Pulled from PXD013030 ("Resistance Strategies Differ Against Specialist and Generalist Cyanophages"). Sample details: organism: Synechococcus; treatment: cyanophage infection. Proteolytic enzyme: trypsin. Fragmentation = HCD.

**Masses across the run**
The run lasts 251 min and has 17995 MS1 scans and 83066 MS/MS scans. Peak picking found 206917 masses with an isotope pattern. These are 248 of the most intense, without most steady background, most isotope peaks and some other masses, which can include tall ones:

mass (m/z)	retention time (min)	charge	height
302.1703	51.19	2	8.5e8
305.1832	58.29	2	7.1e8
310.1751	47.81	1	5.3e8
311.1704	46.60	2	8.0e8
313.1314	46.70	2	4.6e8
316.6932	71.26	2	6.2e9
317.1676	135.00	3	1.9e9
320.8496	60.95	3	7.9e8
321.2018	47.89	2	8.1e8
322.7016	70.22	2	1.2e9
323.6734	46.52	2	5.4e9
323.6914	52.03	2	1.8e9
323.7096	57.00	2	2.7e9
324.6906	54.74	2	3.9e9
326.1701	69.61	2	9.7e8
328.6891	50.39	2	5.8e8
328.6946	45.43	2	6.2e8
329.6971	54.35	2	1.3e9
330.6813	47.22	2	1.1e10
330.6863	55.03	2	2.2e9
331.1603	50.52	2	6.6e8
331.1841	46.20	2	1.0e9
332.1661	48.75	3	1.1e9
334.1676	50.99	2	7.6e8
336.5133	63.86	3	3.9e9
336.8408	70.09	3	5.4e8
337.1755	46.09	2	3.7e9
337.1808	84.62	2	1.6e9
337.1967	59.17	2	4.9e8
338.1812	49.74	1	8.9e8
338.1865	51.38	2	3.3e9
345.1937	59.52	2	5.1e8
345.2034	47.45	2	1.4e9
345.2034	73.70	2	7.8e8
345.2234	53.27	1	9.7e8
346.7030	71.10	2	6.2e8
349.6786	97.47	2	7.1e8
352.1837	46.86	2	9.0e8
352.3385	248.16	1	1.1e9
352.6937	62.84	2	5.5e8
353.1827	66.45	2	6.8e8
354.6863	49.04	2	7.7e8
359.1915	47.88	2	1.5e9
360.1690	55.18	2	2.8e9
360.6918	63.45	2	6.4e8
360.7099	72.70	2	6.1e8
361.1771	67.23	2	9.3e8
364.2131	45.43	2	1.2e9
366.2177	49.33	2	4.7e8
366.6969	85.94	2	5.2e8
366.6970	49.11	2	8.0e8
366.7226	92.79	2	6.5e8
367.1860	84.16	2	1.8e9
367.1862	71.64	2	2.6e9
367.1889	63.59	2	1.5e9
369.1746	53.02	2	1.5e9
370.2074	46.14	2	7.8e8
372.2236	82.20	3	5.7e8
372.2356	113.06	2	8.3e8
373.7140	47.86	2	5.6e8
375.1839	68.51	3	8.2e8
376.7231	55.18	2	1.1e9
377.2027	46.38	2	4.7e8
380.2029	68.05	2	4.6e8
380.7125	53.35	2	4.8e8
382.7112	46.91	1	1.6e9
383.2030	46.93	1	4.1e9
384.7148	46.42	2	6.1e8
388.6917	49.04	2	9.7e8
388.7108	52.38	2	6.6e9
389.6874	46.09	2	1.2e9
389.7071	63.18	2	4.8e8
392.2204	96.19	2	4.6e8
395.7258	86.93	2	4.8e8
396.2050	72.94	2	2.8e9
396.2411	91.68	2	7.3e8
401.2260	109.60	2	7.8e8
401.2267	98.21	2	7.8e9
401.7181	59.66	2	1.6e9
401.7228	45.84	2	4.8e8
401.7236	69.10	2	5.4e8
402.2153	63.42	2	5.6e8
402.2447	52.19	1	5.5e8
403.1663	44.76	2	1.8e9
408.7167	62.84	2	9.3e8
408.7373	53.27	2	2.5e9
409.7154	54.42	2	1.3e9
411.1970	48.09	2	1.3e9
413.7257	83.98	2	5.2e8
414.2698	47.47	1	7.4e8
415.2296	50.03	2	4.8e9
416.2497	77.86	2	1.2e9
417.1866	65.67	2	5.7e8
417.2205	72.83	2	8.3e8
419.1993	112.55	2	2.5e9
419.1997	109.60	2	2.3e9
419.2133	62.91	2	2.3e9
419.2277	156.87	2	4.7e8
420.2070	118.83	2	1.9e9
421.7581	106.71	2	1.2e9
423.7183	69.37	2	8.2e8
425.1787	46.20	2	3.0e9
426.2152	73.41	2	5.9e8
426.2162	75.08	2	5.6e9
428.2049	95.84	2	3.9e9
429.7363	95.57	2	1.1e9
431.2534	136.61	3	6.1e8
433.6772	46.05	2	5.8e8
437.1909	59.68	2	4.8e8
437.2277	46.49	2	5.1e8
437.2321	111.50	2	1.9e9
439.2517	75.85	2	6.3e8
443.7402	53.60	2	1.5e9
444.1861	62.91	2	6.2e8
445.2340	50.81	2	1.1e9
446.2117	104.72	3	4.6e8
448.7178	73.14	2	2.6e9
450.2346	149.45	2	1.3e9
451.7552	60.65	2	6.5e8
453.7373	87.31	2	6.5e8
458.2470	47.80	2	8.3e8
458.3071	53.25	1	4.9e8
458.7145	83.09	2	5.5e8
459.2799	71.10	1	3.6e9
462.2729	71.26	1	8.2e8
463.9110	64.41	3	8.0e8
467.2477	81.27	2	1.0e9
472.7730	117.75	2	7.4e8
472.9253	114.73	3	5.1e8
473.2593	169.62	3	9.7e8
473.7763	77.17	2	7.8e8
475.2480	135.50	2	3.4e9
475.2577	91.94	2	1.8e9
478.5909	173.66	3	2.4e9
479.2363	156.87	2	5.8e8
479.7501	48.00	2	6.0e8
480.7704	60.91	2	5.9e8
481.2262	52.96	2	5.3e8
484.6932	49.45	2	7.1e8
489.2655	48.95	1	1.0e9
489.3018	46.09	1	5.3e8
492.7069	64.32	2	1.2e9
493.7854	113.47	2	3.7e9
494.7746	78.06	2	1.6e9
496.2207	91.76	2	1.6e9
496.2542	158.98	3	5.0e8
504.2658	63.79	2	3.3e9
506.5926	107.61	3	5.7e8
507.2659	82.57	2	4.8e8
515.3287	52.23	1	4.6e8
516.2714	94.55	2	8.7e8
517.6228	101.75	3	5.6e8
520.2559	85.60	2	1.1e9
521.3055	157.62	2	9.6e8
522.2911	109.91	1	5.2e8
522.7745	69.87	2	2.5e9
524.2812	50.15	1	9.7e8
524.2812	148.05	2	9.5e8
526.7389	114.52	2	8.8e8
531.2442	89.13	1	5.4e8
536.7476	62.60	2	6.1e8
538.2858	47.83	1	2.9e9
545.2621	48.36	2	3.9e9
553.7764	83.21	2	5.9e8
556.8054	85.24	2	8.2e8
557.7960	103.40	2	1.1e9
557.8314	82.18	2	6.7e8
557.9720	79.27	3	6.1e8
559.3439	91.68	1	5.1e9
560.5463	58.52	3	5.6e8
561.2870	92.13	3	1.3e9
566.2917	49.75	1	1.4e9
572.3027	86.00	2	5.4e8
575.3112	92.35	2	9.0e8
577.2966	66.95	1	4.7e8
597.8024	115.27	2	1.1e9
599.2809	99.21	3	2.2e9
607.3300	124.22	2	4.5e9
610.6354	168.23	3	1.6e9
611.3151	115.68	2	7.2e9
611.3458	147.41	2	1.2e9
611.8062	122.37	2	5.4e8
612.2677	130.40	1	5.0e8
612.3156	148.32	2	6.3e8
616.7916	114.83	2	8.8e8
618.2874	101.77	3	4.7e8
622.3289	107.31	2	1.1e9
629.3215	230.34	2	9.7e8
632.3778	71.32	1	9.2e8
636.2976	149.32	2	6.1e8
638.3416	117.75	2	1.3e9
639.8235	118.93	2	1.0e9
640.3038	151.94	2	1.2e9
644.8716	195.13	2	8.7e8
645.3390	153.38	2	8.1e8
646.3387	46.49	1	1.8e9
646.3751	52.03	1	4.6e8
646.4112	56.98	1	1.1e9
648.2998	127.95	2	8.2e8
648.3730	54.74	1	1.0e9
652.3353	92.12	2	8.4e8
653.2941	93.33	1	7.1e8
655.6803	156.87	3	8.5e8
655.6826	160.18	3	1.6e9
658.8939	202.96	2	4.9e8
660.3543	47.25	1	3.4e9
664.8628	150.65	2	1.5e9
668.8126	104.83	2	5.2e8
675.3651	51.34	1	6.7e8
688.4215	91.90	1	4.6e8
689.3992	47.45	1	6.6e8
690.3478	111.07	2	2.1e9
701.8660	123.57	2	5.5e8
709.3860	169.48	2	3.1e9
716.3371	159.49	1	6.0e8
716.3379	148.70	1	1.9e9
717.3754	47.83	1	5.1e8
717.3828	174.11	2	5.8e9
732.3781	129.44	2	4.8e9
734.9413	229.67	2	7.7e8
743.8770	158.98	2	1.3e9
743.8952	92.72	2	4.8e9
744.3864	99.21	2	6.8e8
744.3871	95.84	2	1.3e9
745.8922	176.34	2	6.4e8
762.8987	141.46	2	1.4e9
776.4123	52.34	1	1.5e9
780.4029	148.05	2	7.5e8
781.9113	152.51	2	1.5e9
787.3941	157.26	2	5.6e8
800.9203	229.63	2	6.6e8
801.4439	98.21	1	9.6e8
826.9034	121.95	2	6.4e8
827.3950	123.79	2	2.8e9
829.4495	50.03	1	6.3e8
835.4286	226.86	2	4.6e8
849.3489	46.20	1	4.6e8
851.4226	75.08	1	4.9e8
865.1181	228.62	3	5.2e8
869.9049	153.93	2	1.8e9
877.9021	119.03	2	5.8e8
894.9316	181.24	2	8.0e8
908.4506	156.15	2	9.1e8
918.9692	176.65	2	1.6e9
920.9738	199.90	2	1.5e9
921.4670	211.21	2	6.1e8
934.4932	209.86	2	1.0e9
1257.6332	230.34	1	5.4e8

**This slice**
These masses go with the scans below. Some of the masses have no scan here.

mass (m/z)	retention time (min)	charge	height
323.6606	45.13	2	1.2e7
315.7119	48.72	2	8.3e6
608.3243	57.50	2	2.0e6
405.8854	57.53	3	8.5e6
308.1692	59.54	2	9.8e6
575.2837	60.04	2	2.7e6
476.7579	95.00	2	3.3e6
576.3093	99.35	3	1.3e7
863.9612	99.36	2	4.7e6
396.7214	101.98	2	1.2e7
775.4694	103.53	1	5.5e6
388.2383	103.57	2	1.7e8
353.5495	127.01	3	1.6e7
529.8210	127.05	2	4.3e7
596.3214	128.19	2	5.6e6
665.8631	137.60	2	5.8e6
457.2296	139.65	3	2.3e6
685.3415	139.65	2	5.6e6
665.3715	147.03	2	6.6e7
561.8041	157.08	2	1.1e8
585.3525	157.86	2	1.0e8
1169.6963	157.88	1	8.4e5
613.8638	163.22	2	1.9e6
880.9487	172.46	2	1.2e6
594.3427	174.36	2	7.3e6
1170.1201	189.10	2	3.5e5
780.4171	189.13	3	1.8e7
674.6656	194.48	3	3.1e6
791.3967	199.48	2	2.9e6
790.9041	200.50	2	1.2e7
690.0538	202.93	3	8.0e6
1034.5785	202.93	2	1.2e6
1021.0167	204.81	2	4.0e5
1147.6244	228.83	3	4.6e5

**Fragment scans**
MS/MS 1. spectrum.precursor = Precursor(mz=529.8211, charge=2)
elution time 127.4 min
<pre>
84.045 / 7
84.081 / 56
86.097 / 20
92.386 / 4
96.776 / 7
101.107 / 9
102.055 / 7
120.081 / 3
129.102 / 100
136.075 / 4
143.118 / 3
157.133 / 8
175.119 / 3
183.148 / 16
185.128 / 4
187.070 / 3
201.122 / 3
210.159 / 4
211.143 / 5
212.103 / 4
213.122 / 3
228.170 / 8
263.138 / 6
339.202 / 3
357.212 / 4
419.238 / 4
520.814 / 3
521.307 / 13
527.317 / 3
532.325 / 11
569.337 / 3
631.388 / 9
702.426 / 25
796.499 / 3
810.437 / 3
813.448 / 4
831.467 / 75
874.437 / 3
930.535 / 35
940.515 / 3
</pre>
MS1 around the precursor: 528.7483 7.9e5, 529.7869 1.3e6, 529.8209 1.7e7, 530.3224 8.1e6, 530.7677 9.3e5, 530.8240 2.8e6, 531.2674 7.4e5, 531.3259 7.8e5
Matched peaks: 84.045: imm E-H2O, 84.081: imm K-NH3, 86.097: imm L/I, 101.107: a1, 102.055: imm E, 120.081: imm F, 157.133: internal-AI-CO, 185.128: internal-AI, 210.159: b2-H2O, 211.143: b2-NH3, 228.170: b2, 263.138: y2, 339.202: b3-H2O, 357.212: b3, 419.238: y3, 520.814: precursor-H2O(2+), 521.307: precursor-NH3(2+), 631.388: y5, 702.426: y6, 796.499: b7, 831.467: y7, 930.535: y8
Peptide candidates:
* KVEAIVRPF (confidence 90%)
* KVEAVIRPF (confidence 5%)
These differ by one swap of neighbours.

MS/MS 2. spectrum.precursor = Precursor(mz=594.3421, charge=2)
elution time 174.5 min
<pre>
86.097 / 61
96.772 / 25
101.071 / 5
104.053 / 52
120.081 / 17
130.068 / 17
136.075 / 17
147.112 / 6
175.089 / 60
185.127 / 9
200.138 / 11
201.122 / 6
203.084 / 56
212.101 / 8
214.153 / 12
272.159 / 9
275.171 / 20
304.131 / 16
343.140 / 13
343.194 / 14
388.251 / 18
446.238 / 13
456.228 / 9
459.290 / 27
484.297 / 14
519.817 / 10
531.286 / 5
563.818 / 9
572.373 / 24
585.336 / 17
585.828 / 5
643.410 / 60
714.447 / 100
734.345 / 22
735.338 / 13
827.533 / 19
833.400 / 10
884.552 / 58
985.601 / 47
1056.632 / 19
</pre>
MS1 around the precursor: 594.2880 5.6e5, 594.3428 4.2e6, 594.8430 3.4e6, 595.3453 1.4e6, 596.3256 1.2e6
Matched peaks: 86.097: imm L/I, 104.053: imm M, 147.112: y1, 175.089: a2, 185.127: internal-LA, 200.138: y2-H2O, 201.122: y2-NH3, 203.084: b2, 272.159: internal-TGL, 275.171: y3, 304.131: b3, 343.140: b4-H2O, 343.194: internal-ATGL, 388.251: y4, 456.228: b5-H2O, 459.290: y5, 484.297: y11-H2O(2+), 519.817: y12-H2O(2+), 572.373: y6, 585.336: precursor-H2O(2+), 585.828: precursor-NH3(2+), 643.410: y7, 714.447: y8, 827.533: y9, 884.552: y10, 985.601: y11, 1056.632: y12
Peptide candidates:
* MATGLAAIALGAK (confidence 99%)

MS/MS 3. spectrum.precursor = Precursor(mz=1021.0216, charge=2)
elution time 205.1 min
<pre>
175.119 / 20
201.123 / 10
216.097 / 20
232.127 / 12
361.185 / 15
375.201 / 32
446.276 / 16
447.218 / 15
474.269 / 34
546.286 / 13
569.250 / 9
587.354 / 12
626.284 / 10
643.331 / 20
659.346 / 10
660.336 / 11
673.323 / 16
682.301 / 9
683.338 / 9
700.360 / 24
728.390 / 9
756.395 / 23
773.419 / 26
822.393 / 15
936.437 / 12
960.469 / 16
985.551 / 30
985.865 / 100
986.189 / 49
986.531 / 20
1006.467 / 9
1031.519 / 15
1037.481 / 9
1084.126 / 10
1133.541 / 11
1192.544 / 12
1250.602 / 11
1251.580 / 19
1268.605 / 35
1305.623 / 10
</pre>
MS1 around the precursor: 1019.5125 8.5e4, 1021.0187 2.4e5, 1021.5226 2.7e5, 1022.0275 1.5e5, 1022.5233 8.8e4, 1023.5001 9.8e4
Matched peaks: 232.127: y2, 361.185: internal-FNV, 375.201: b3, 446.276: a4, 447.218: y4, 474.269: b4, 546.286: y5, 587.354: b5, 683.338: y7-NH3, 700.360: y7, 756.395: b7-NH3, 773.419: b7, 1250.602: y12-H2O, 1251.580: y12-NH3, 1268.605: y12
Peptide candidates:
* IFNVLGEPVDEQGPVNTNV (confidence 90%)

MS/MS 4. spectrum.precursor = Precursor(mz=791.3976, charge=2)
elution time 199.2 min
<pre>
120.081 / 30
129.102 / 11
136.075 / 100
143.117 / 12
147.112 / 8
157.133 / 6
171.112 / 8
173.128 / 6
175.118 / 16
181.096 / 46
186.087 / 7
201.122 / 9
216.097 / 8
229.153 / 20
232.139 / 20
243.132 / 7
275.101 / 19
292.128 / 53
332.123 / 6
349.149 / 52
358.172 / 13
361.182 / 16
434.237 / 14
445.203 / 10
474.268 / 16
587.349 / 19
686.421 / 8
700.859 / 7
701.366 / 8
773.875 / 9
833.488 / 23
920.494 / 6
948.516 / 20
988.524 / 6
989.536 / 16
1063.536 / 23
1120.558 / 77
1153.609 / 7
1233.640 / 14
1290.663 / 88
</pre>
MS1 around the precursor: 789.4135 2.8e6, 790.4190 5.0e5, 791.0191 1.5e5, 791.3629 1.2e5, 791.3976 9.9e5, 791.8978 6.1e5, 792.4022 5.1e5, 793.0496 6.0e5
Matched peaks: 120.081: imm F, 136.075: imm Y, 143.117: internal-GL-CO, 171.112: internal-GL, 175.118: y1, 186.087: internal-QG, 232.139: y2, 275.101: b2-NH3, 292.128: b2, 332.123: b3-NH3, 349.149: b3, 445.203: b4-NH3, 686.421: y6, 700.859: y13-H2O(2+), 701.366: y13-H2O(2+)+i, 833.488: y7, 948.516: y8, 1063.536: y9, 1120.558: y10, 1233.640: y11, 1290.663: y12
Peptide candidates:
* YQGLGN(+0.98)DFLLIDGR (confidence 99%)

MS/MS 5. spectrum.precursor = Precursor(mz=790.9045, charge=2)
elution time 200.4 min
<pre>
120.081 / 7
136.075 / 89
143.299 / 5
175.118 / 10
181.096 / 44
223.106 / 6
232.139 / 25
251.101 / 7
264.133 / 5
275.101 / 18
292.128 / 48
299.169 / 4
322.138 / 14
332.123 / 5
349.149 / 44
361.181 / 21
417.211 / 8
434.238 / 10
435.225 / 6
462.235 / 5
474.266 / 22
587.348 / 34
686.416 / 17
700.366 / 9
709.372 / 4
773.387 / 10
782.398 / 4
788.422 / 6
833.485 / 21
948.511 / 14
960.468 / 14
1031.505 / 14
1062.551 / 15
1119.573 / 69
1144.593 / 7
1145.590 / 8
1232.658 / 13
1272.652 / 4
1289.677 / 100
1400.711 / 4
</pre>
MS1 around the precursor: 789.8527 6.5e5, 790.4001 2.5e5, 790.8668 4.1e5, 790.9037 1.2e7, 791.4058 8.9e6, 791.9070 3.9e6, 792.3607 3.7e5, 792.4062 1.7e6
Against scan 4, this peptide measures about 0.99 Da lighter. Shared peaks include that scan's b2, b3, y1, y2, y6, y7 and y8. Moved by the same mass: scan 4's y9 to 1062.551, y10 to 1119.573, y11 to 1232.658, y12 to 1289.677.
Matched peaks: 120.081: imm F, 136.075: imm Y, 175.118: y1, 232.139: y2, 264.133: a2, 275.101: b2-NH3, 292.128: b2, 299.169: internal-QGL, 332.123: b3-NH3, 349.149: b3, 434.238: a4, 462.235: b4, 686.416: y6, 700.366: y13-H2O(2+), 709.372: y13(2+), 833.485: y7, 948.511: y8, 1062.551: y9, 1119.573: y10, 1232.658: y11, 1272.652: y12-NH3, 1289.677: y12, 1400.711: y13-NH3
Peptide candidates:
* YQGLGNDFLLIDGR (confidence 99%)

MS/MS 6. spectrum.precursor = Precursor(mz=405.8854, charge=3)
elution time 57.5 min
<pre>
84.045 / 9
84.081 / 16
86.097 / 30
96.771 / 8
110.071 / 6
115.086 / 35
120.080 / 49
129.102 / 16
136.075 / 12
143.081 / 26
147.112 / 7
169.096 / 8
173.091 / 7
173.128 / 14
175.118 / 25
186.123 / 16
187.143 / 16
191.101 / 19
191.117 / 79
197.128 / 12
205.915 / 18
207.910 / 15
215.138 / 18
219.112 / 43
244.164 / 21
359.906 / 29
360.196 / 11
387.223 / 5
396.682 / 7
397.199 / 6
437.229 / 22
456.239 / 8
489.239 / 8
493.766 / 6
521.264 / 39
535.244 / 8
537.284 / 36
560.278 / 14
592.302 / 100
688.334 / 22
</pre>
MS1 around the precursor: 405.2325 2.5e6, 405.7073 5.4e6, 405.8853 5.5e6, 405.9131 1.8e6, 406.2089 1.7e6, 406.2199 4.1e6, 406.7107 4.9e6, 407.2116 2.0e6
Matched peaks: 84.045: imm E-H2O, 86.097: imm L/I, 115.086: a2, 143.081: b2, 175.118: y1, 360.196: y3, 437.229: y7(2+), 489.239: y4, 493.766: y8(2+), 521.264: b10(2+), 537.284: y9(2+), 560.278: y5, 688.334: y6
Peptide candidates:
* AASLK(+57.02)QAEANR (confidence 90%)

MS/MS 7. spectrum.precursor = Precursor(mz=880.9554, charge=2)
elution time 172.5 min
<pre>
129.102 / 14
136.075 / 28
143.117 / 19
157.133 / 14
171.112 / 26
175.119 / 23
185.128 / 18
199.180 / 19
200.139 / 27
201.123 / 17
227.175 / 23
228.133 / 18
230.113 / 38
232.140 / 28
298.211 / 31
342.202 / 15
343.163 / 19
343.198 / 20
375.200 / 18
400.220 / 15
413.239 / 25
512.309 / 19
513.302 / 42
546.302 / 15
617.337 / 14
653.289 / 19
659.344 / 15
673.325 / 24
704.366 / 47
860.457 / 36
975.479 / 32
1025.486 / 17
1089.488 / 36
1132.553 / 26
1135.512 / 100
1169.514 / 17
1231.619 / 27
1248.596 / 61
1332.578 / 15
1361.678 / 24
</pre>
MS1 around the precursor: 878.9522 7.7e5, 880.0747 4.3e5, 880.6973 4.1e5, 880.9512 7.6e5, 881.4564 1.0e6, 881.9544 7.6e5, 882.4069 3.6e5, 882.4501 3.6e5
Matched peaks: 143.117: a2, 171.112: b2, 175.119: y1, 199.180: internal-LI-CO, 200.139: internal-NL-CO, 201.123: internal-VT, 227.175: internal-LI, 228.133: internal-NL, 230.113: internal-TQ, 232.140: y2, 343.198: internal-TQL, 400.220: b4, 513.302: b5, 546.302: y5, 617.337: y6, 704.366: y7, 860.457: y9, 975.479: y10, 1135.512: y11, 1248.596: y12, 1361.678: y13
Peptide candidates:
* AVTQLIC(+57.02)DGVSASNLGR (confidence 90%)

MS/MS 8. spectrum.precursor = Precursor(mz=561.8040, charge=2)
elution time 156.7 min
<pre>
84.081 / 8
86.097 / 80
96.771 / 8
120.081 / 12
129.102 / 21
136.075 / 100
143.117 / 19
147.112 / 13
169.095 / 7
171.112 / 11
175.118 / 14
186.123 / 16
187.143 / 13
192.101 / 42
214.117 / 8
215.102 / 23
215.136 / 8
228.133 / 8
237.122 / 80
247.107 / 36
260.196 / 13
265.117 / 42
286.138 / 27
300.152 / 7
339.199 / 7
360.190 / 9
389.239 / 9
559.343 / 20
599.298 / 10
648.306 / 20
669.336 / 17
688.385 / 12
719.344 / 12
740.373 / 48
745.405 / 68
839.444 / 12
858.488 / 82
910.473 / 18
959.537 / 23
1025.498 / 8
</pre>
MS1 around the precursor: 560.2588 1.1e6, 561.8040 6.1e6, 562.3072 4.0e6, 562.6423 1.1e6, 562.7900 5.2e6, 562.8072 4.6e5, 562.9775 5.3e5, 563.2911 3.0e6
Matched peaks: 84.081: imm K-NH3, 86.097: imm L/I, 129.102: y1-H2O, 136.075: imm Y, 143.117: internal-LG-CO, 147.112: y1, 171.112: internal-LG, 237.122: a2, 247.107: b2-H2O, 260.196: y2, 265.117: b2, 300.152: internal-LGE, 360.190: b3-H2O, 389.239: y3, 559.343: y5, 688.385: y6, 745.405: y7, 858.488: y8, 959.537: y9
Peptide candidates:
* YTLGEGIEIK (confidence 99%)
Probably co-isolated: VDAVASMLYR/2 at m/z 562.79, with 175.118: y1, 215.102: b2, 286.138: b3, 669.336: y5, 740.373: y6, 839.444: y7, 910.473: y8, 1025.498: y9

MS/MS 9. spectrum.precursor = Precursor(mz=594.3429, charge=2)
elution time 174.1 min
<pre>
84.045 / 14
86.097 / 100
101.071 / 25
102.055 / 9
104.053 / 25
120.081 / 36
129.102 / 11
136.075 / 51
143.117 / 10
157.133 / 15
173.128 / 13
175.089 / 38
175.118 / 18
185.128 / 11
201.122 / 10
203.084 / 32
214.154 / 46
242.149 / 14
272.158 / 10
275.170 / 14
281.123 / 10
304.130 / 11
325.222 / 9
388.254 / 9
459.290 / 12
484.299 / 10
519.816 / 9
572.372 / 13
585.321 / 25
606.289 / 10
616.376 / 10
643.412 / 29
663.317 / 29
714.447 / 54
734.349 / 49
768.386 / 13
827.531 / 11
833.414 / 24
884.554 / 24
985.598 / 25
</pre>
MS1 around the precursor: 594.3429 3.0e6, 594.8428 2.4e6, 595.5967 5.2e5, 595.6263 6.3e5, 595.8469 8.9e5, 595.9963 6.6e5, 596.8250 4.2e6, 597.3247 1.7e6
Same precursor as scan 2 and at about the same time. The peaks in common include scan 2's y4, y5, y6, y7, y8, y9, y10 and y11.
Matched peaks: 86.097: imm L/I, 104.053: imm M, 129.102: y1-H2O, 157.133: internal-LA-CO, 175.089: a2, 185.128: internal-LA, 201.122: y2-NH3, 203.084: b2, 242.149: internal-GLA, 272.158: internal-TGL, 275.170: y3, 304.130: b3, 388.254: y4, 459.290: y5, 484.299: y11-H2O(2+), 519.816: y12-H2O(2+), 572.372: y6, 643.412: y7, 714.447: y8, 827.531: y9, 884.554: y10, 985.598: y11
Peptide candidates:
* MATGLAAIALGAK (confidence 99%)

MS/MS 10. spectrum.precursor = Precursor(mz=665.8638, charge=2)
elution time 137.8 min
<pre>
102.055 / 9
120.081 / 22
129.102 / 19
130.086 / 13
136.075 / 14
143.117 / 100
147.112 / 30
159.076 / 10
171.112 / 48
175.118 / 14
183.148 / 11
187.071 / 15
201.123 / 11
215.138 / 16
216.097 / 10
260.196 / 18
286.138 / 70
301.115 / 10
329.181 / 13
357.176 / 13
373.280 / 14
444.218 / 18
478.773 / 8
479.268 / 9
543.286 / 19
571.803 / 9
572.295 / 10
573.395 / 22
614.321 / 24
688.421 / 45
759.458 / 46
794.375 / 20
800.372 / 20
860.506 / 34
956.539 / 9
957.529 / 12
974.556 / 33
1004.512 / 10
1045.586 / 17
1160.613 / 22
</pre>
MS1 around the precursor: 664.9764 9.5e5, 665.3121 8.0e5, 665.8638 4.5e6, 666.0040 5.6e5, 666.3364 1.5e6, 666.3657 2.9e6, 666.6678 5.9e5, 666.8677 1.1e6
Matched peaks: 129.102: y1-H2O, 130.086: y1-NH3, 143.117: a2, 147.112: y1, 159.076: internal-DA-CO, 171.112: b2, 187.071: internal-DA, 201.123: internal-SI, 216.097: internal-NT, 260.196: y2, 286.138: b3, 301.115: internal-DAN, 329.181: a4, 357.176: b4, 373.280: y3, 478.773: y9-H2O(2+), 479.268: y9-NH3(2+), 571.803: y11-H2O(2+), 572.295: y11-NH3(2+), 573.395: y5, 688.421: y6, 759.458: y7, 860.506: y8, 956.539: y9-H2O, 957.529: y9-NH3, 974.556: y9, 1045.586: y10, 1160.613: y11
Peptide candidates:
* GIDANTAN(+0.98)SILIK (confidence 99%)

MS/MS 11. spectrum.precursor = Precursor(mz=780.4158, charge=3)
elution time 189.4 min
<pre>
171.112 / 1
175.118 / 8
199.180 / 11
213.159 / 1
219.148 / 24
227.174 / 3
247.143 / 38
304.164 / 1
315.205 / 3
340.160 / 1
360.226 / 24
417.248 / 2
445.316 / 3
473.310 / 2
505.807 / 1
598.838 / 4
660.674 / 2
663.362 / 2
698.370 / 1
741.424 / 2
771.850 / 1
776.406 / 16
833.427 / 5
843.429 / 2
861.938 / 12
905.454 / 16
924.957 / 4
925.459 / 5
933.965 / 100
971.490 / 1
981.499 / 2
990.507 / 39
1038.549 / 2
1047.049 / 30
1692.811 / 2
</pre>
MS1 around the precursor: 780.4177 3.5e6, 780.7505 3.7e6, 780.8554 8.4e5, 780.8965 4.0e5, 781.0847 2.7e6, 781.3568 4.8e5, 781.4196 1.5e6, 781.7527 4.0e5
Matched peaks: 171.112: internal-IG, 175.118: y1, 199.180: internal-LI-CO, 213.159: internal-VL, 219.148: a2, 227.174: internal-LI, 247.143: b2, 360.226: b3, 445.316: a4, 473.310: b4, 505.807: y8(2+), 598.838: y10(2+), 660.674: y18(3+), 663.362: y11(2+), 698.370: y19(3+), 741.424: y6, 776.406: y13(2+), 833.427: y14(2+), 861.938: y15(2+), 905.454: y16(2+), 924.957: y17-H2O(2+), 925.459: y17-NH3(2+), 933.965: y17(2+), 981.499: y18-H2O(2+), 990.507: y18(2+), 1047.049: y19(2+)
Peptide candidates:
* FVLIGSGNPEEGELRPQLLDR (confidence 99%)

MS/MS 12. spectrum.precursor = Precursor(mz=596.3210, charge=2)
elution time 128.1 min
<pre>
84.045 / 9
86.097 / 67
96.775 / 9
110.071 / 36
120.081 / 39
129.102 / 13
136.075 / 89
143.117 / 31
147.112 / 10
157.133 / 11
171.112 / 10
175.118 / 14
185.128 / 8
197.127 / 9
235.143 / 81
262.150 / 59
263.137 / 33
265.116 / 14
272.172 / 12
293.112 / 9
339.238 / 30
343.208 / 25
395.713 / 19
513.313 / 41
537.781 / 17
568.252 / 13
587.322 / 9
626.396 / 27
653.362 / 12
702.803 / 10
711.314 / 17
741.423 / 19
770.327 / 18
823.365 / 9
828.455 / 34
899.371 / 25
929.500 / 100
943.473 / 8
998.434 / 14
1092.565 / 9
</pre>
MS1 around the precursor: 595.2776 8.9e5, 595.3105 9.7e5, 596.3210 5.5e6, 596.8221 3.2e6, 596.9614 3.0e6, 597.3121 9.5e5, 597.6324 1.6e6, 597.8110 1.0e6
Matched peaks: 86.097: imm L/I, 136.075: imm Y, 143.117: internal-LG-CO, 157.133: internal-IA-CO, 171.112: internal-LG, 175.118: y1, 185.128: internal-IA, 235.143: a2, 263.137: b2, 265.116: internal-YT, 272.172: y2, 343.208: y3, 513.313: y5, 537.781: y10-H2O(2+), 626.396: y6, 741.423: y7, 828.455: y8, 929.500: y9, 1092.565: y10
Peptide candidates:
* VYTSDLGIAPR (confidence 99%)

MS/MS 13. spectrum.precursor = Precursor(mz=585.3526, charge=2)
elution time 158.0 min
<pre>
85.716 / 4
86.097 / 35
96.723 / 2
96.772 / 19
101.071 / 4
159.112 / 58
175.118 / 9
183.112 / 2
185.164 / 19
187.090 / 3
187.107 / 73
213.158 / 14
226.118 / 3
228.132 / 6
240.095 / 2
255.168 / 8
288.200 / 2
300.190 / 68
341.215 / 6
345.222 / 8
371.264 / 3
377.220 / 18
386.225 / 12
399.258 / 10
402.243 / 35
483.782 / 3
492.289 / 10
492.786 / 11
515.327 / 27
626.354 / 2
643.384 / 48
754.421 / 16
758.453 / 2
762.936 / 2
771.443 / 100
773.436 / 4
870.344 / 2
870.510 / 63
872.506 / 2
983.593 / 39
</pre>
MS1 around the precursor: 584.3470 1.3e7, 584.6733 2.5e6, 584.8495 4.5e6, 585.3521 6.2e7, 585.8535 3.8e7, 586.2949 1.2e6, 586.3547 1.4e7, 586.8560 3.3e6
Matched peaks: 86.097: imm L/I, 101.071: imm Q, 159.112: a2, 175.118: y1, 185.164: internal-VL-CO, 187.107: b2, 213.158: internal-VL, 228.132: internal-VQ, 288.200: y2, 300.190: b3, 341.215: internal-LVQ, 345.222: y3, 371.264: a4, 386.225: y7(2+), 399.258: b4, 402.243: y4, 483.782: y9-NH3(2+), 515.327: y5, 626.354: y6-NH3, 643.384: y6, 754.421: y7-NH3, 771.443: y7, 870.510: y8, 983.593: y9
Peptide candidates:
* SVLVQQLGGLR (confidence 99%)

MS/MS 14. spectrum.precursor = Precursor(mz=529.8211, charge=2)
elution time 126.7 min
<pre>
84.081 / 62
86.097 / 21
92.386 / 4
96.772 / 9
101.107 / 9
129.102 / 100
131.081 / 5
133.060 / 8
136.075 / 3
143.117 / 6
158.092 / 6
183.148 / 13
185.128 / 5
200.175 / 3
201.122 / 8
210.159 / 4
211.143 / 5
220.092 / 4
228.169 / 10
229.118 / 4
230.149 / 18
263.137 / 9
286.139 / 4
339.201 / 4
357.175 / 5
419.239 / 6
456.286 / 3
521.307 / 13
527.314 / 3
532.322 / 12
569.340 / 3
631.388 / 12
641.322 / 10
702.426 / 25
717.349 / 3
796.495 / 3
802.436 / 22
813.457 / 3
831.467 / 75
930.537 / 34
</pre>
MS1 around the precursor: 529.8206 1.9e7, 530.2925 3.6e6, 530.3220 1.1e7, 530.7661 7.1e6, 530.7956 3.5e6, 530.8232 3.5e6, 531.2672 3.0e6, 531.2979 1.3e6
Same precursor as scan 1. The peaks in common include scan 1's b2, b7, y2, y3, y5, y6, y7 and y8.
Matched peaks: 84.081: imm K-NH3, 86.097: imm L/I, 101.107: a1, 185.128: internal-AI, 200.175: a2, 201.122: internal-VE-CO, 210.159: b2-H2O, 211.143: b2-NH3, 228.169: b2, 229.118: internal-VE, 263.137: y2, 339.201: b3-H2O, 419.239: y3, 521.307: precursor-NH3(2+), 631.388: y5, 702.426: y6, 796.495: b7, 813.457: y7-H2O, 831.467: y7, 930.537: y8
Peptide candidates:
* KVEAIVRPF (confidence 90%)
* KVEAVIRPF (confidence 5%)
These differ by one swap of neighbours.

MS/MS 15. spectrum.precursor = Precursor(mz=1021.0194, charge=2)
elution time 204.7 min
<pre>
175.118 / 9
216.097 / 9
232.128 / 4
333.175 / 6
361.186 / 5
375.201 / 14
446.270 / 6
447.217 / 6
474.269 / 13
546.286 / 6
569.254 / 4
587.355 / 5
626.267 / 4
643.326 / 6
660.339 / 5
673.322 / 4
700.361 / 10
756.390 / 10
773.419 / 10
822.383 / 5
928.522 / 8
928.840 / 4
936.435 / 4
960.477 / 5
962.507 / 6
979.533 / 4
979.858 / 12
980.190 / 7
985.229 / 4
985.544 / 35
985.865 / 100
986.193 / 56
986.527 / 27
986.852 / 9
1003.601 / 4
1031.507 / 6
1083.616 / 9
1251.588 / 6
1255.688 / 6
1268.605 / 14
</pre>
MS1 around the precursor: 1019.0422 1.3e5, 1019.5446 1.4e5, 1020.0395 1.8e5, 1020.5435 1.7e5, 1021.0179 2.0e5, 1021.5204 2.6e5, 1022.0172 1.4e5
Same precursor as scan 3 and at about the same time. Recurring here: scan 3's b4, b5, b7, y2, y4, y5, y7 and y12.
Matched peaks: 232.128: y2, 333.175: y3, 361.186: internal-FNV, 375.201: b3, 447.217: y4, 474.269: b4, 546.286: y5, 569.254: internal-PVDEQ, 587.355: b5, 700.361: y7, 756.390: b7-NH3, 773.419: b7, 1251.588: y12-NH3, 1268.605: y12
Peptide candidates:
* IFNVLGEPVDEQGPVNTNV (confidence 99%)

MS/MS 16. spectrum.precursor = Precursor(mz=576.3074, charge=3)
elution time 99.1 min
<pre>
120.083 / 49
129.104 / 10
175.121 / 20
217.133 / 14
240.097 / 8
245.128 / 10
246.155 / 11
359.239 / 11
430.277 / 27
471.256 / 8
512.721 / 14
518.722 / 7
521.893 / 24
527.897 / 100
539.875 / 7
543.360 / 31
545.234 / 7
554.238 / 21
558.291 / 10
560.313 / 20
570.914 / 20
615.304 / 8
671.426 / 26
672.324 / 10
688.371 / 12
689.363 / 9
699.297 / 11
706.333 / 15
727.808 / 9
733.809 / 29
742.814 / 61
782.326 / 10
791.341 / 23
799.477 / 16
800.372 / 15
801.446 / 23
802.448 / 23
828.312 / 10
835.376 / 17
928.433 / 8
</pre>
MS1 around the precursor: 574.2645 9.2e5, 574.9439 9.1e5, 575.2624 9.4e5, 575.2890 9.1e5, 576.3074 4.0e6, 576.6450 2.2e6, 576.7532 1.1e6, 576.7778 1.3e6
Matched peaks: 175.121: y1, 246.155: y2, 359.239: y3, 430.277: y4, 471.256: b5, 543.360: y5, 558.291: b6, 615.304: b7, 671.426: y6, 672.324: b8, 799.477: y7, 928.433: b10
Peptide candidates:
* KGGDLSGGQQQQLAIAR (confidence 90%)

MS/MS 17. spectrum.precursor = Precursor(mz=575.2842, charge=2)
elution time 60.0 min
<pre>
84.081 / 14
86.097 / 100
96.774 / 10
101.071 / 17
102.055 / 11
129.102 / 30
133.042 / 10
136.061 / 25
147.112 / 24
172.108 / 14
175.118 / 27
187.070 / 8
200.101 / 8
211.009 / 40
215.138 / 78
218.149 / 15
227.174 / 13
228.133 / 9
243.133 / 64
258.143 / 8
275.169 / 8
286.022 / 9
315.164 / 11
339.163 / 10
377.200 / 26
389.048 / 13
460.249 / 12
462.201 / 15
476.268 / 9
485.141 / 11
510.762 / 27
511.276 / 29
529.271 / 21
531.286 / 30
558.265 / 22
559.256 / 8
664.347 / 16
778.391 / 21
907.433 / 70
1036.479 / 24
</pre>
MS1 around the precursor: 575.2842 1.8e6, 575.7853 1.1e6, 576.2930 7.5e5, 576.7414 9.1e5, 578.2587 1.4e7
Matched peaks: 84.081: imm K-NH3, 86.097: imm L/I, 102.055: imm E, 129.102: y1-H2O, 147.112: y1, 215.138: a2, 243.133: b2, 258.143: y2-H2O, 377.200: y3, 476.268: y4, 664.347: y6, 778.391: y7, 907.433: y8, 1036.479: y9
Peptide candidates:
* LEENSTVTEK (confidence 99%)

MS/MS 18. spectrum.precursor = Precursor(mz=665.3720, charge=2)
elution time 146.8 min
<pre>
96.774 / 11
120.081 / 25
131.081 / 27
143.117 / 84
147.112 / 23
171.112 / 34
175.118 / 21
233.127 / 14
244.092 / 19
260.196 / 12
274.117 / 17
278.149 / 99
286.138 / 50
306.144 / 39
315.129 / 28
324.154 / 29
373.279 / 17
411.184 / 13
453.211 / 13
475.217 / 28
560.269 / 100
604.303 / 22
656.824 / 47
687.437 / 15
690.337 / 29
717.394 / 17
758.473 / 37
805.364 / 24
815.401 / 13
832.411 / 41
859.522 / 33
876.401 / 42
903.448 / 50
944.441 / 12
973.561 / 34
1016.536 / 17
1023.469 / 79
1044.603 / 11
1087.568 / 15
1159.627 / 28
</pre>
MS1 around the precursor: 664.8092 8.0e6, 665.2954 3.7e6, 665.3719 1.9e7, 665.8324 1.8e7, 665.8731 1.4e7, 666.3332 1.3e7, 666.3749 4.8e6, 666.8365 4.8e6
Against scan 10, this peptide measures about 0.98 Da lighter. The peaks in common include scan 10's b2, b3, y1, y2 and y3. Moved by the same mass: scan 10's y6 to 687.437, y7 to 758.473, y8 to 859.522, y9 to 973.561, y10 to 1044.603.
Matched peaks: 143.117: a2, 147.112: y1, 171.112: b2, 260.196: y2, 286.138: b3, 373.279: y3, 453.211: b5-H2O, 687.437: y6, 758.473: y7, 859.522: y8, 973.561: y9, 1044.603: y10, 1159.627: y11
Peptide candidates:
* GIDANTANSILIK (confidence 99%)
Probably co-isolated: QDALADLTAEGAR/2 at m/z 665.83, with 175.118: y1, 244.092: b2, 315.129: b3, 604.303: y6, 832.411: y8, 903.448: y9, 1016.536: y10, 1087.568: y11

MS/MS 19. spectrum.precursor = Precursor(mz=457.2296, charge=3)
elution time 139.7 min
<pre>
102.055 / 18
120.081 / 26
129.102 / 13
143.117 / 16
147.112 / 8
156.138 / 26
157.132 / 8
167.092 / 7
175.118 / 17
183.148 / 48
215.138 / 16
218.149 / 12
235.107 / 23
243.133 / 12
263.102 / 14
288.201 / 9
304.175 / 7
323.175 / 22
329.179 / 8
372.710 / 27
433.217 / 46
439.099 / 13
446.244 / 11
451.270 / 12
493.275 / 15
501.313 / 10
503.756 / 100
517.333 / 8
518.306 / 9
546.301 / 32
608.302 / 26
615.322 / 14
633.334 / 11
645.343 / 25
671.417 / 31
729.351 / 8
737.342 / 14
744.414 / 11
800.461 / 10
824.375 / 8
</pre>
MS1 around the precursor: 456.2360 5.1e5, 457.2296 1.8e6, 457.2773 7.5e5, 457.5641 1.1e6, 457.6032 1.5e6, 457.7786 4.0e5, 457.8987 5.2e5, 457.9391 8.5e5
Matched peaks: 102.055: imm E, 120.081: imm F, 129.102: y1-H2O, 147.112: y1, 218.149: y2, 304.175: b2, 329.179: y3-NH3, 433.217: b3, 493.275: y4, 518.306: a4, 546.301: b4, 608.302: y5, 615.322: b5-H2O, 633.334: b5, 737.342: y6, 824.375: y7
Peptide candidates:
* RFELSEDFQAK (confidence 99%)

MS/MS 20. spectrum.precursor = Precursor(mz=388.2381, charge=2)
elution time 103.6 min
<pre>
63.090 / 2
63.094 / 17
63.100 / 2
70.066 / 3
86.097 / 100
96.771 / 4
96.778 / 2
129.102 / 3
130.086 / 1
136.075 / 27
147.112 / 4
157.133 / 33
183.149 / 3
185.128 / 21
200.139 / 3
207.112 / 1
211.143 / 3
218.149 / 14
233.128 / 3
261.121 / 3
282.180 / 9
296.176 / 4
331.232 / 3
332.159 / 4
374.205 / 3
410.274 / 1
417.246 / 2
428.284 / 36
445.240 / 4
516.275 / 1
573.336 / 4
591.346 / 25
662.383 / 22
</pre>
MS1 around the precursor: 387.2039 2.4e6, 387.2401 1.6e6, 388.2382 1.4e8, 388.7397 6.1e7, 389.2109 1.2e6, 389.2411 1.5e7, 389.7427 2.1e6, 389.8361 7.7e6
Matched peaks: 70.066: imm P, 86.097: imm L/I, 129.102: y1-H2O, 130.086: y1-NH3, 136.075: imm Y, 147.112: y1, 157.133: a2, 183.149: internal-PI-CO, 185.128: b2, 200.139: y2-H2O, 211.143: internal-PI, 218.149: y2, 233.128: internal-YP-CO, 261.121: internal-YP, 282.180: internal-PIA, 296.176: y5(2+), 331.232: y3, 332.159: internal-AYP, 374.205: internal-YPI, 410.274: y4-H2O, 417.246: a4, 428.284: y4, 445.240: b4, 591.346: y5, 662.383: y6
Peptide candidates:
* LAYPIAK (confidence 95%)

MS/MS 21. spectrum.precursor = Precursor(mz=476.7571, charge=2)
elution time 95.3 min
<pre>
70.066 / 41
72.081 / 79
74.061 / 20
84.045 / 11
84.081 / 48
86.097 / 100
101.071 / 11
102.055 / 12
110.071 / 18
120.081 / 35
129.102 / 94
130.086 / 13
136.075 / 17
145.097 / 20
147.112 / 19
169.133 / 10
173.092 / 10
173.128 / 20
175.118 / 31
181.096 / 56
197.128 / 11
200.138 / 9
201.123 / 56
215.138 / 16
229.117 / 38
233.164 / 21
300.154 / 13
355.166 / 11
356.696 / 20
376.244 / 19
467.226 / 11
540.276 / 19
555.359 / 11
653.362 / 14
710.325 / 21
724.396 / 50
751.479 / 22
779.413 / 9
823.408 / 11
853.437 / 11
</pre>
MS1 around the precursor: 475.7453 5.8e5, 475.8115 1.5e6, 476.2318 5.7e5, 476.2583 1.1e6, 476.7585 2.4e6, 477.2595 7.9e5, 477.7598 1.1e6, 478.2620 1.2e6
Matched peaks: 72.081: imm V, 74.061: imm T, 84.045: imm E-H2O, 86.097: imm L/I, 102.055: imm E, 136.075: imm Y, 175.118: y1, 197.128: internal-LT-H2O, 201.123: a2, 215.138: internal-LT, 229.117: b2, 300.154: b3, 540.276: y4, 653.362: y5, 724.396: y6, 853.437: y7
Peptide candidates:
* VEALTYTR (confidence 99%)

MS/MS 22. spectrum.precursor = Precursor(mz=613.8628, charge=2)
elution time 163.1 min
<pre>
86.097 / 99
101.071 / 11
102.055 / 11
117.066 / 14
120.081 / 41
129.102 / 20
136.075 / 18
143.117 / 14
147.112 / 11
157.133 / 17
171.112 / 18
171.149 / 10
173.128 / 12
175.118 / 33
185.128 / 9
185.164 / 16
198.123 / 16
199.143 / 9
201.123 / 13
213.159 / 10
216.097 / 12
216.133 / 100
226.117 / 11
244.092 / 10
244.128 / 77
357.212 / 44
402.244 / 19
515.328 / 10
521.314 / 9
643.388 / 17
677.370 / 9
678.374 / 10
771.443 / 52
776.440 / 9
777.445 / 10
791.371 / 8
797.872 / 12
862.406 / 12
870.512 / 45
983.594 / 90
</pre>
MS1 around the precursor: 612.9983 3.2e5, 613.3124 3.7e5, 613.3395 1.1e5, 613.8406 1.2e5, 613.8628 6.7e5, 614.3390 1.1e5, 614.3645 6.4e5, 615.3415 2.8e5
Against scan 13, the neutral mass is about 57.02 Da heavier. The peaks in common include that scan's y1, y4, y5, y6, y7, y8 and y9. Moved by the same mass: scan 13's b2 to 244.128, b3 to 357.212.
Matched peaks: 86.097: imm L/I, 101.071: imm Q, 117.066: a1, 143.117: internal-LG-CO, 171.112: internal-LG, 175.118: y1, 185.164: internal-VL-CO, 213.159: internal-VL, 216.133: a2, 226.117: b2-H2O, 244.128: b2, 357.212: b3, 402.244: y4, 515.328: y5, 643.388: y6, 771.443: y7, 870.512: y8, 983.594: y9
Peptide candidates:
* (+57.02)-SVLVQQLGGLR (confidence 65%)
* another sequence or form (confidence 35%)

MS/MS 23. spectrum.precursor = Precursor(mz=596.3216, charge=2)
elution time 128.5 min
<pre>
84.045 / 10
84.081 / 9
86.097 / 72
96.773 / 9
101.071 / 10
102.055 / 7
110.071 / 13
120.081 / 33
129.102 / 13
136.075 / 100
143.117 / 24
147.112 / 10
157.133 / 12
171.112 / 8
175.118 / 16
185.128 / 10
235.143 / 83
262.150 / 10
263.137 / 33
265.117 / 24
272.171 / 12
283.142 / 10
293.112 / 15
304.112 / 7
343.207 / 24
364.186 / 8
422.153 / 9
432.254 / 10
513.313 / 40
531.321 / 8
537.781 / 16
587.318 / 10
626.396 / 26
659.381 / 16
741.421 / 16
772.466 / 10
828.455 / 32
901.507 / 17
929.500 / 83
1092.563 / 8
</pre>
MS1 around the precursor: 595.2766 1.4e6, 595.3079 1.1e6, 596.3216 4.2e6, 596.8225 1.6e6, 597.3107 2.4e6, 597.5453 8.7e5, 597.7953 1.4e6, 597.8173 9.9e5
Same precursor as scan 12 and at about the same time. The peaks in common include that scan's y2, y3, y5, y6, y7, y8, y9 and y10.
Matched peaks: 86.097: imm L/I, 136.075: imm Y, 143.117: internal-LG-CO, 157.133: internal-IA-CO, 171.112: internal-LG, 175.118: y1, 185.128: internal-IA, 235.143: a2, 263.137: b2, 265.117: internal-YT, 272.171: y2, 304.112: internal-TSD, 343.207: y3, 364.186: b3, 513.313: y5, 537.781: y10-H2O(2+), 587.318: precursor-H2O(2+), 626.396: y6, 741.421: y7, 828.455: y8, 929.500: y9, 1092.563: y10
Peptide candidates:
* VYTSDLGIAPR (confidence 99%)

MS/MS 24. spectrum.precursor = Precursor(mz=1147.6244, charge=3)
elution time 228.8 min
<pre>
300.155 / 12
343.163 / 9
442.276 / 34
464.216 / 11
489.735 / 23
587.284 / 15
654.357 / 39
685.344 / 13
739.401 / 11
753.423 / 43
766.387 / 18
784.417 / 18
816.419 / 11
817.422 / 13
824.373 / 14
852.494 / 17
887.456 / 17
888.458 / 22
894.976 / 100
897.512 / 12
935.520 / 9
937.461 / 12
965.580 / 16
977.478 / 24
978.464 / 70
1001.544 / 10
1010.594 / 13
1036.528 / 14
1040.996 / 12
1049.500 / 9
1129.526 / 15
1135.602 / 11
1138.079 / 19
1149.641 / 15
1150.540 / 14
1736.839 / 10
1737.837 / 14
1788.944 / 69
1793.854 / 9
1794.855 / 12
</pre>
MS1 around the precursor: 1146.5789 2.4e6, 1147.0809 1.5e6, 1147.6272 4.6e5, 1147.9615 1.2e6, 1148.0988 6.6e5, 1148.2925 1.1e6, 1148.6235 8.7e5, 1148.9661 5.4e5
Matched peaks: 442.276: y4, 654.357: y6, 685.344: b8, 753.423: y7, 784.417: b9, 852.494: y8, 894.976: y17(2+), 897.512: b10, 965.580: y9, 1010.594: b11, 1135.602: y23-NH3(2+), 1788.944: y17
Peptide candidates:
* ALVDGASAVLIGSAAAATLPPEQSDAVLVVPDPVAR (confidence 90%)

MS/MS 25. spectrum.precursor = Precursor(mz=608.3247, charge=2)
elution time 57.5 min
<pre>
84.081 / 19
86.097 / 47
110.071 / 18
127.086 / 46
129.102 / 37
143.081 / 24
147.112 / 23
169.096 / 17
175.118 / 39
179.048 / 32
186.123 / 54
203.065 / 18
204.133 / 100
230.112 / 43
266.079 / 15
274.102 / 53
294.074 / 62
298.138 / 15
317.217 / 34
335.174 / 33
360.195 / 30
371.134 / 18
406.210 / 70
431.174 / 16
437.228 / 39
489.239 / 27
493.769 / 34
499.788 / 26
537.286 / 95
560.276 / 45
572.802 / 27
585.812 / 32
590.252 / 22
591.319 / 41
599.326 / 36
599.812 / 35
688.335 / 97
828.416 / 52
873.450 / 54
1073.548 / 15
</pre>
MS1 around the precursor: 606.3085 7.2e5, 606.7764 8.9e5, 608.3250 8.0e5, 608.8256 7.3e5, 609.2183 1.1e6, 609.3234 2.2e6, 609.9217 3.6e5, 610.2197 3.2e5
Same neutral mass as scan 6, in a different charge state and at about the same time. Shared peaks include scan 6's y1, y3, y4, y5, y6, y7(2+), y8(2+) and y9(2+).
Matched peaks: 86.097: imm L/I, 143.081: b2, 175.118: y1, 230.112: b3, 360.195: y3, 437.228: y7(2+), 489.239: y4, 493.769: y8(2+), 537.286: y9(2+), 560.276: y5, 572.802: y10(2+), 599.812: precursor-NH3(2+), 688.335: y6, 873.450: y7
Peptide candidates:
* AASLK(+57.02)QAEANR (confidence 90%)

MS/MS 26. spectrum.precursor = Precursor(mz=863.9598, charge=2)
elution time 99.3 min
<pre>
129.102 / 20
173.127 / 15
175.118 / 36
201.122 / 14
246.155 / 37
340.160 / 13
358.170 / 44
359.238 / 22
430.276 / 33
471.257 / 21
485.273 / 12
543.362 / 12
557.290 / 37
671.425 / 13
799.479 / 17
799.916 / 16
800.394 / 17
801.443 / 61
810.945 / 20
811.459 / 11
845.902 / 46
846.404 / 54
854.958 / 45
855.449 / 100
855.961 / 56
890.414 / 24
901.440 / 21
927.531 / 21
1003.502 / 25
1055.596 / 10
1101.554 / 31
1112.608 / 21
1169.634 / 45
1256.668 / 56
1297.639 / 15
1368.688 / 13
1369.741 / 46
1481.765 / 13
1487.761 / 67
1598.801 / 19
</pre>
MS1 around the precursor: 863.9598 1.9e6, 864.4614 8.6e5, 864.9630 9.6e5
Same neutral mass as scan 16, at another charge and at about the same time. Shared peaks include scan 16's b5, y1, y2, y3, y4, y5, y6 and y7.
Matched peaks: 173.127: internal-LS-CO, 175.118: y1, 201.122: internal-LS, 246.155: y2, 340.160: b4-H2O, 358.170: b4, 359.238: y3, 430.276: y4, 471.257: b5, 543.362: y5, 671.425: y6, 799.479: y7, 799.916: y16(2+), 800.394: b9, 854.958: precursor-H2O(2+), 855.449: precursor-NH3(2+), 927.531: y8, 1055.596: y9, 1112.608: y10, 1169.634: y11, 1256.668: y12, 1297.639: b13, 1368.688: b14, 1369.741: y13, 1481.765: b15, 1598.801: y16
Peptide candidates:
* KGGDLSGGQQQQLAIAR (confidence 99%)

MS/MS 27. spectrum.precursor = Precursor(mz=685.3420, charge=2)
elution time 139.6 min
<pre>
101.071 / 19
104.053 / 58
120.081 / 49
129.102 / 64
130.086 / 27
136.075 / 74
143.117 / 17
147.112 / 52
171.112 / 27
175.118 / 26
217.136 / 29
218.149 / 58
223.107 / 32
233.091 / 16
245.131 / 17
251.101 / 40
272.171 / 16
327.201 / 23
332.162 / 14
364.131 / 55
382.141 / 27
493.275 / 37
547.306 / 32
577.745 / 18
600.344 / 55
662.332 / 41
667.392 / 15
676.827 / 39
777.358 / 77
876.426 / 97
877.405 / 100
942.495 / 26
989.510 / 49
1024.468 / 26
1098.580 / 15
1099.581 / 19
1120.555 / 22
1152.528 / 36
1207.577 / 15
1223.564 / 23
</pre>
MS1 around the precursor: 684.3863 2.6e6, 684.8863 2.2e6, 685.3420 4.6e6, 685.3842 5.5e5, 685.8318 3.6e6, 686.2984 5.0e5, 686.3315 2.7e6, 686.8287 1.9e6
The same neutral mass as scan 19, at another charge and at about the same time. Recurring here: that scan's y1, y2 and y4.
Matched peaks: 101.071: imm Q, 120.081: imm F, 129.102: y1-H2O, 130.086: y1-NH3, 147.112: y1, 218.149: y2, 493.275: y4, 676.827: precursor-NH3(2+), 877.405: b7, 1024.468: b8, 1152.528: b9, 1223.564: b10
Peptide candidates:
* RFELSEDFQAK (confidence 90%)
Probably co-isolated: VAVGVNEVPSGLAR/2 at m/z 684.39, with 171.112: b2, 175.118: y1, 327.201: b4, 600.344: y6, 942.495: y9, 1098.580: y11

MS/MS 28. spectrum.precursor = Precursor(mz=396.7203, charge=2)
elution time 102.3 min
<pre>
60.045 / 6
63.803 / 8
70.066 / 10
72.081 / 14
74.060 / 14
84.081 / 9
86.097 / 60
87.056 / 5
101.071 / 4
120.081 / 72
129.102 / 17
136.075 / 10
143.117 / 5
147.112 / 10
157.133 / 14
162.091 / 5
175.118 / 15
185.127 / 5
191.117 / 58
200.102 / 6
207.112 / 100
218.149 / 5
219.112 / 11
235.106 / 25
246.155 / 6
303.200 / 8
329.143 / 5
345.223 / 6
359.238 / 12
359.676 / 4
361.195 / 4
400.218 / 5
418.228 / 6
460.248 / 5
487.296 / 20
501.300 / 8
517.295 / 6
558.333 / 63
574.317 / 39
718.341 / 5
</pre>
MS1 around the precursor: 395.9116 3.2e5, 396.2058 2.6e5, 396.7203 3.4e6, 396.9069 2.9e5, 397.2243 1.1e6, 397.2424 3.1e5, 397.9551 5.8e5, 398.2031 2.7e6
Matched peaks: 60.045: a1, 86.097: imm L/I, 101.071: imm Q, 120.081: imm F, 157.133: internal-LA-CO, 175.118: y1, 185.127: internal-LA, 191.117: internal-FA-CO, 200.102: internal-AQ, 207.112: a2, 219.112: internal-FA, 235.106: b2, 246.155: y2, 359.238: y3, 487.296: y4, 558.333: y5
Peptide candidates:
* SFAQLAR (confidence 99%)

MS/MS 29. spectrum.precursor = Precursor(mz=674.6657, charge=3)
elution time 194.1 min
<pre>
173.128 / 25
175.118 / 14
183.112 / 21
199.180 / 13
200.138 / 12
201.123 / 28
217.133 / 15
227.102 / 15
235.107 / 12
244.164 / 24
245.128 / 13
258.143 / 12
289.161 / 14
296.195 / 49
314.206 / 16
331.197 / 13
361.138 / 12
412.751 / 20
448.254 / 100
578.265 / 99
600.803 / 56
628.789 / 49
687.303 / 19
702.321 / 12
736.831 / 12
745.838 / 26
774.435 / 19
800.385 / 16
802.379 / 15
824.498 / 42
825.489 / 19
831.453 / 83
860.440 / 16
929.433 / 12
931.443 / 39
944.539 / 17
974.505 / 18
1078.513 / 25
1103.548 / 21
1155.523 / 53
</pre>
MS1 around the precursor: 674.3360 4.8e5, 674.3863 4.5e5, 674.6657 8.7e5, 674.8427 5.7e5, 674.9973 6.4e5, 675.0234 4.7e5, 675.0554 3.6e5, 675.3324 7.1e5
Matched peaks: no assignments
Peptide candidates: unidentified

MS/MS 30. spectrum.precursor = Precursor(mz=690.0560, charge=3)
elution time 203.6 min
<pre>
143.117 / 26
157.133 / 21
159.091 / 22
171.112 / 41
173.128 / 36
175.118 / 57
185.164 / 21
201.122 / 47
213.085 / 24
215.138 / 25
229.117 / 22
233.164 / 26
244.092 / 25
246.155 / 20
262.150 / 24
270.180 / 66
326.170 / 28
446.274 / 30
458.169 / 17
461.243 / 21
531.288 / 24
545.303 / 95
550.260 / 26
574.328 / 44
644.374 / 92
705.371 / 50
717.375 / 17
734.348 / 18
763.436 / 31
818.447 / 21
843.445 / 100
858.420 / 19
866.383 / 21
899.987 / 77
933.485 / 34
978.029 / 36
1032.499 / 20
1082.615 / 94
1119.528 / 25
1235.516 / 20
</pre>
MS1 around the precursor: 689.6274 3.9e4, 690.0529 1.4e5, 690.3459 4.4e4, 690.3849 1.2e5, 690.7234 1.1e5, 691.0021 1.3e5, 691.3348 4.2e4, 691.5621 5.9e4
Matched peaks: 143.117: a2, 171.112: b2, 173.128: internal-SL-CO, 175.118: y1, 201.122: internal-SL, 213.085: internal-PD, 229.117: internal-DL, 246.155: y2, 270.180: b3, 326.170: internal-PDL, 545.303: y5, 644.374: y6, 763.436: y14(2+), 843.445: y15(2+), 899.987: y16(2+), 978.029: y18(2+), 1082.615: y10
Peptide candidates:
* LGVLC(+57.02)DSLKPDLIVGIEAR (confidence 99%)

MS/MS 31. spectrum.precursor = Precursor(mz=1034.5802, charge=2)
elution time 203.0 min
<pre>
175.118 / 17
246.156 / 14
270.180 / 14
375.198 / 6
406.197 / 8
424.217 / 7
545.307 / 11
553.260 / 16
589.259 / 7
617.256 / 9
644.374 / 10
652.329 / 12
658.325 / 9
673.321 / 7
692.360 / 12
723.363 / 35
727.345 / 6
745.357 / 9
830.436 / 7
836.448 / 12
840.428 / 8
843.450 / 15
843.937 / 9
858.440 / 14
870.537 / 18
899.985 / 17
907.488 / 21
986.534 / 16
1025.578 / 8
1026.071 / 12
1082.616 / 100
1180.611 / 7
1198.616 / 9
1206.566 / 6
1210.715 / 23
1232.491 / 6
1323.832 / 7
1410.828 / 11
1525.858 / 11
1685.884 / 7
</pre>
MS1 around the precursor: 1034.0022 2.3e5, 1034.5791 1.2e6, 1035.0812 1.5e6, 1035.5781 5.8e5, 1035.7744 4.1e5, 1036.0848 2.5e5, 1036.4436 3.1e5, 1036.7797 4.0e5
The same neutral mass as scan 30, in a different charge state. The peaks in common include that scan's b3, y1, y2, y5, y6, y10, y15(2+) and y16(2+).
Matched peaks: 175.118: y1, 246.156: y2, 270.180: b3, 375.198: y3, 545.307: y5, 644.374: y6, 658.325: b6, 727.345: b7-H2O, 745.357: b7, 840.428: b8-H2O, 843.450: y15(2+), 858.440: b8, 870.537: y8, 899.985: y16(2+), 986.534: b9, 1025.578: precursor-H2O(2+), 1026.071: precursor-NH3(2+), 1082.616: y10, 1180.611: b11-H2O, 1198.616: b11, 1210.715: y11, 1410.828: y13, 1525.858: y14, 1685.884: y15
Peptide candidates:
* LGVLC(+57.02)DSLKPDLIVGIEAR (confidence 99%)

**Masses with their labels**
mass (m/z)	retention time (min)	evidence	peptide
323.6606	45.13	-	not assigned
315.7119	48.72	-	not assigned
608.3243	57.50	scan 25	AASLK(+57.02)QAEANR
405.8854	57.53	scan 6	AASLK(+57.02)QAEANR
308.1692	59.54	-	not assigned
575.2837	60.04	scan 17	LEENSTVTEK
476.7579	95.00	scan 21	VEALTYTR
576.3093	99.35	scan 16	KGGDLSGGQQQQLAIAR
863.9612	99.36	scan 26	KGGDLSGGQQQQLAIAR
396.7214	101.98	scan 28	SFAQLAR
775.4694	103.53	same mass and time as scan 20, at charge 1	LAYPIAK
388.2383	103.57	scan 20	LAYPIAK
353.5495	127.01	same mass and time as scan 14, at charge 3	KVEAIVRPF
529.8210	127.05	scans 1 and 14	KVEAIVRPF
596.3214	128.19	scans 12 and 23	VYTSDLGIAPR
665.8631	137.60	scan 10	GIDANTAN(+0.98)SILIK
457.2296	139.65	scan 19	RFELSEDFQAK
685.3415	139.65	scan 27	RFELSEDFQAK
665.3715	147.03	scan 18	GIDANTANSILIK
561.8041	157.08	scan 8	YTLGEGIEIK
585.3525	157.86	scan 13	SVLVQQLGGLR
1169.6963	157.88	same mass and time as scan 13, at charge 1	SVLVQQLGGLR
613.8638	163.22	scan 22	(+57.02)-SVLVQQLGGLR (uncertain)
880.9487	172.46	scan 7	AVTQLIC(+57.02)DGVSASNLGR
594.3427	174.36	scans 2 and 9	MATGLAAIALGAK
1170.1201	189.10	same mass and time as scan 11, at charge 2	FVLIGSGNPEEGELRPQLLDR
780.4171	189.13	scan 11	FVLIGSGNPEEGELRPQLLDR
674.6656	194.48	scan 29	not assigned
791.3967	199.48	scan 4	YQGLGN(+0.98)DFLLIDGR
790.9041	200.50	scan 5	YQGLGNDFLLIDGR
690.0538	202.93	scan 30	LGVLC(+57.02)DSLKPDLIVGIEAR
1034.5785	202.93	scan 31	LGVLC(+57.02)DSLKPDLIVGIEAR
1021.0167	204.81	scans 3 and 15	IFNVLGEPVDEQGPVNTNV
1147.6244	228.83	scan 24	ALVDGASAVLIGSAAAATLPPEQSDAVLVVPDPVAR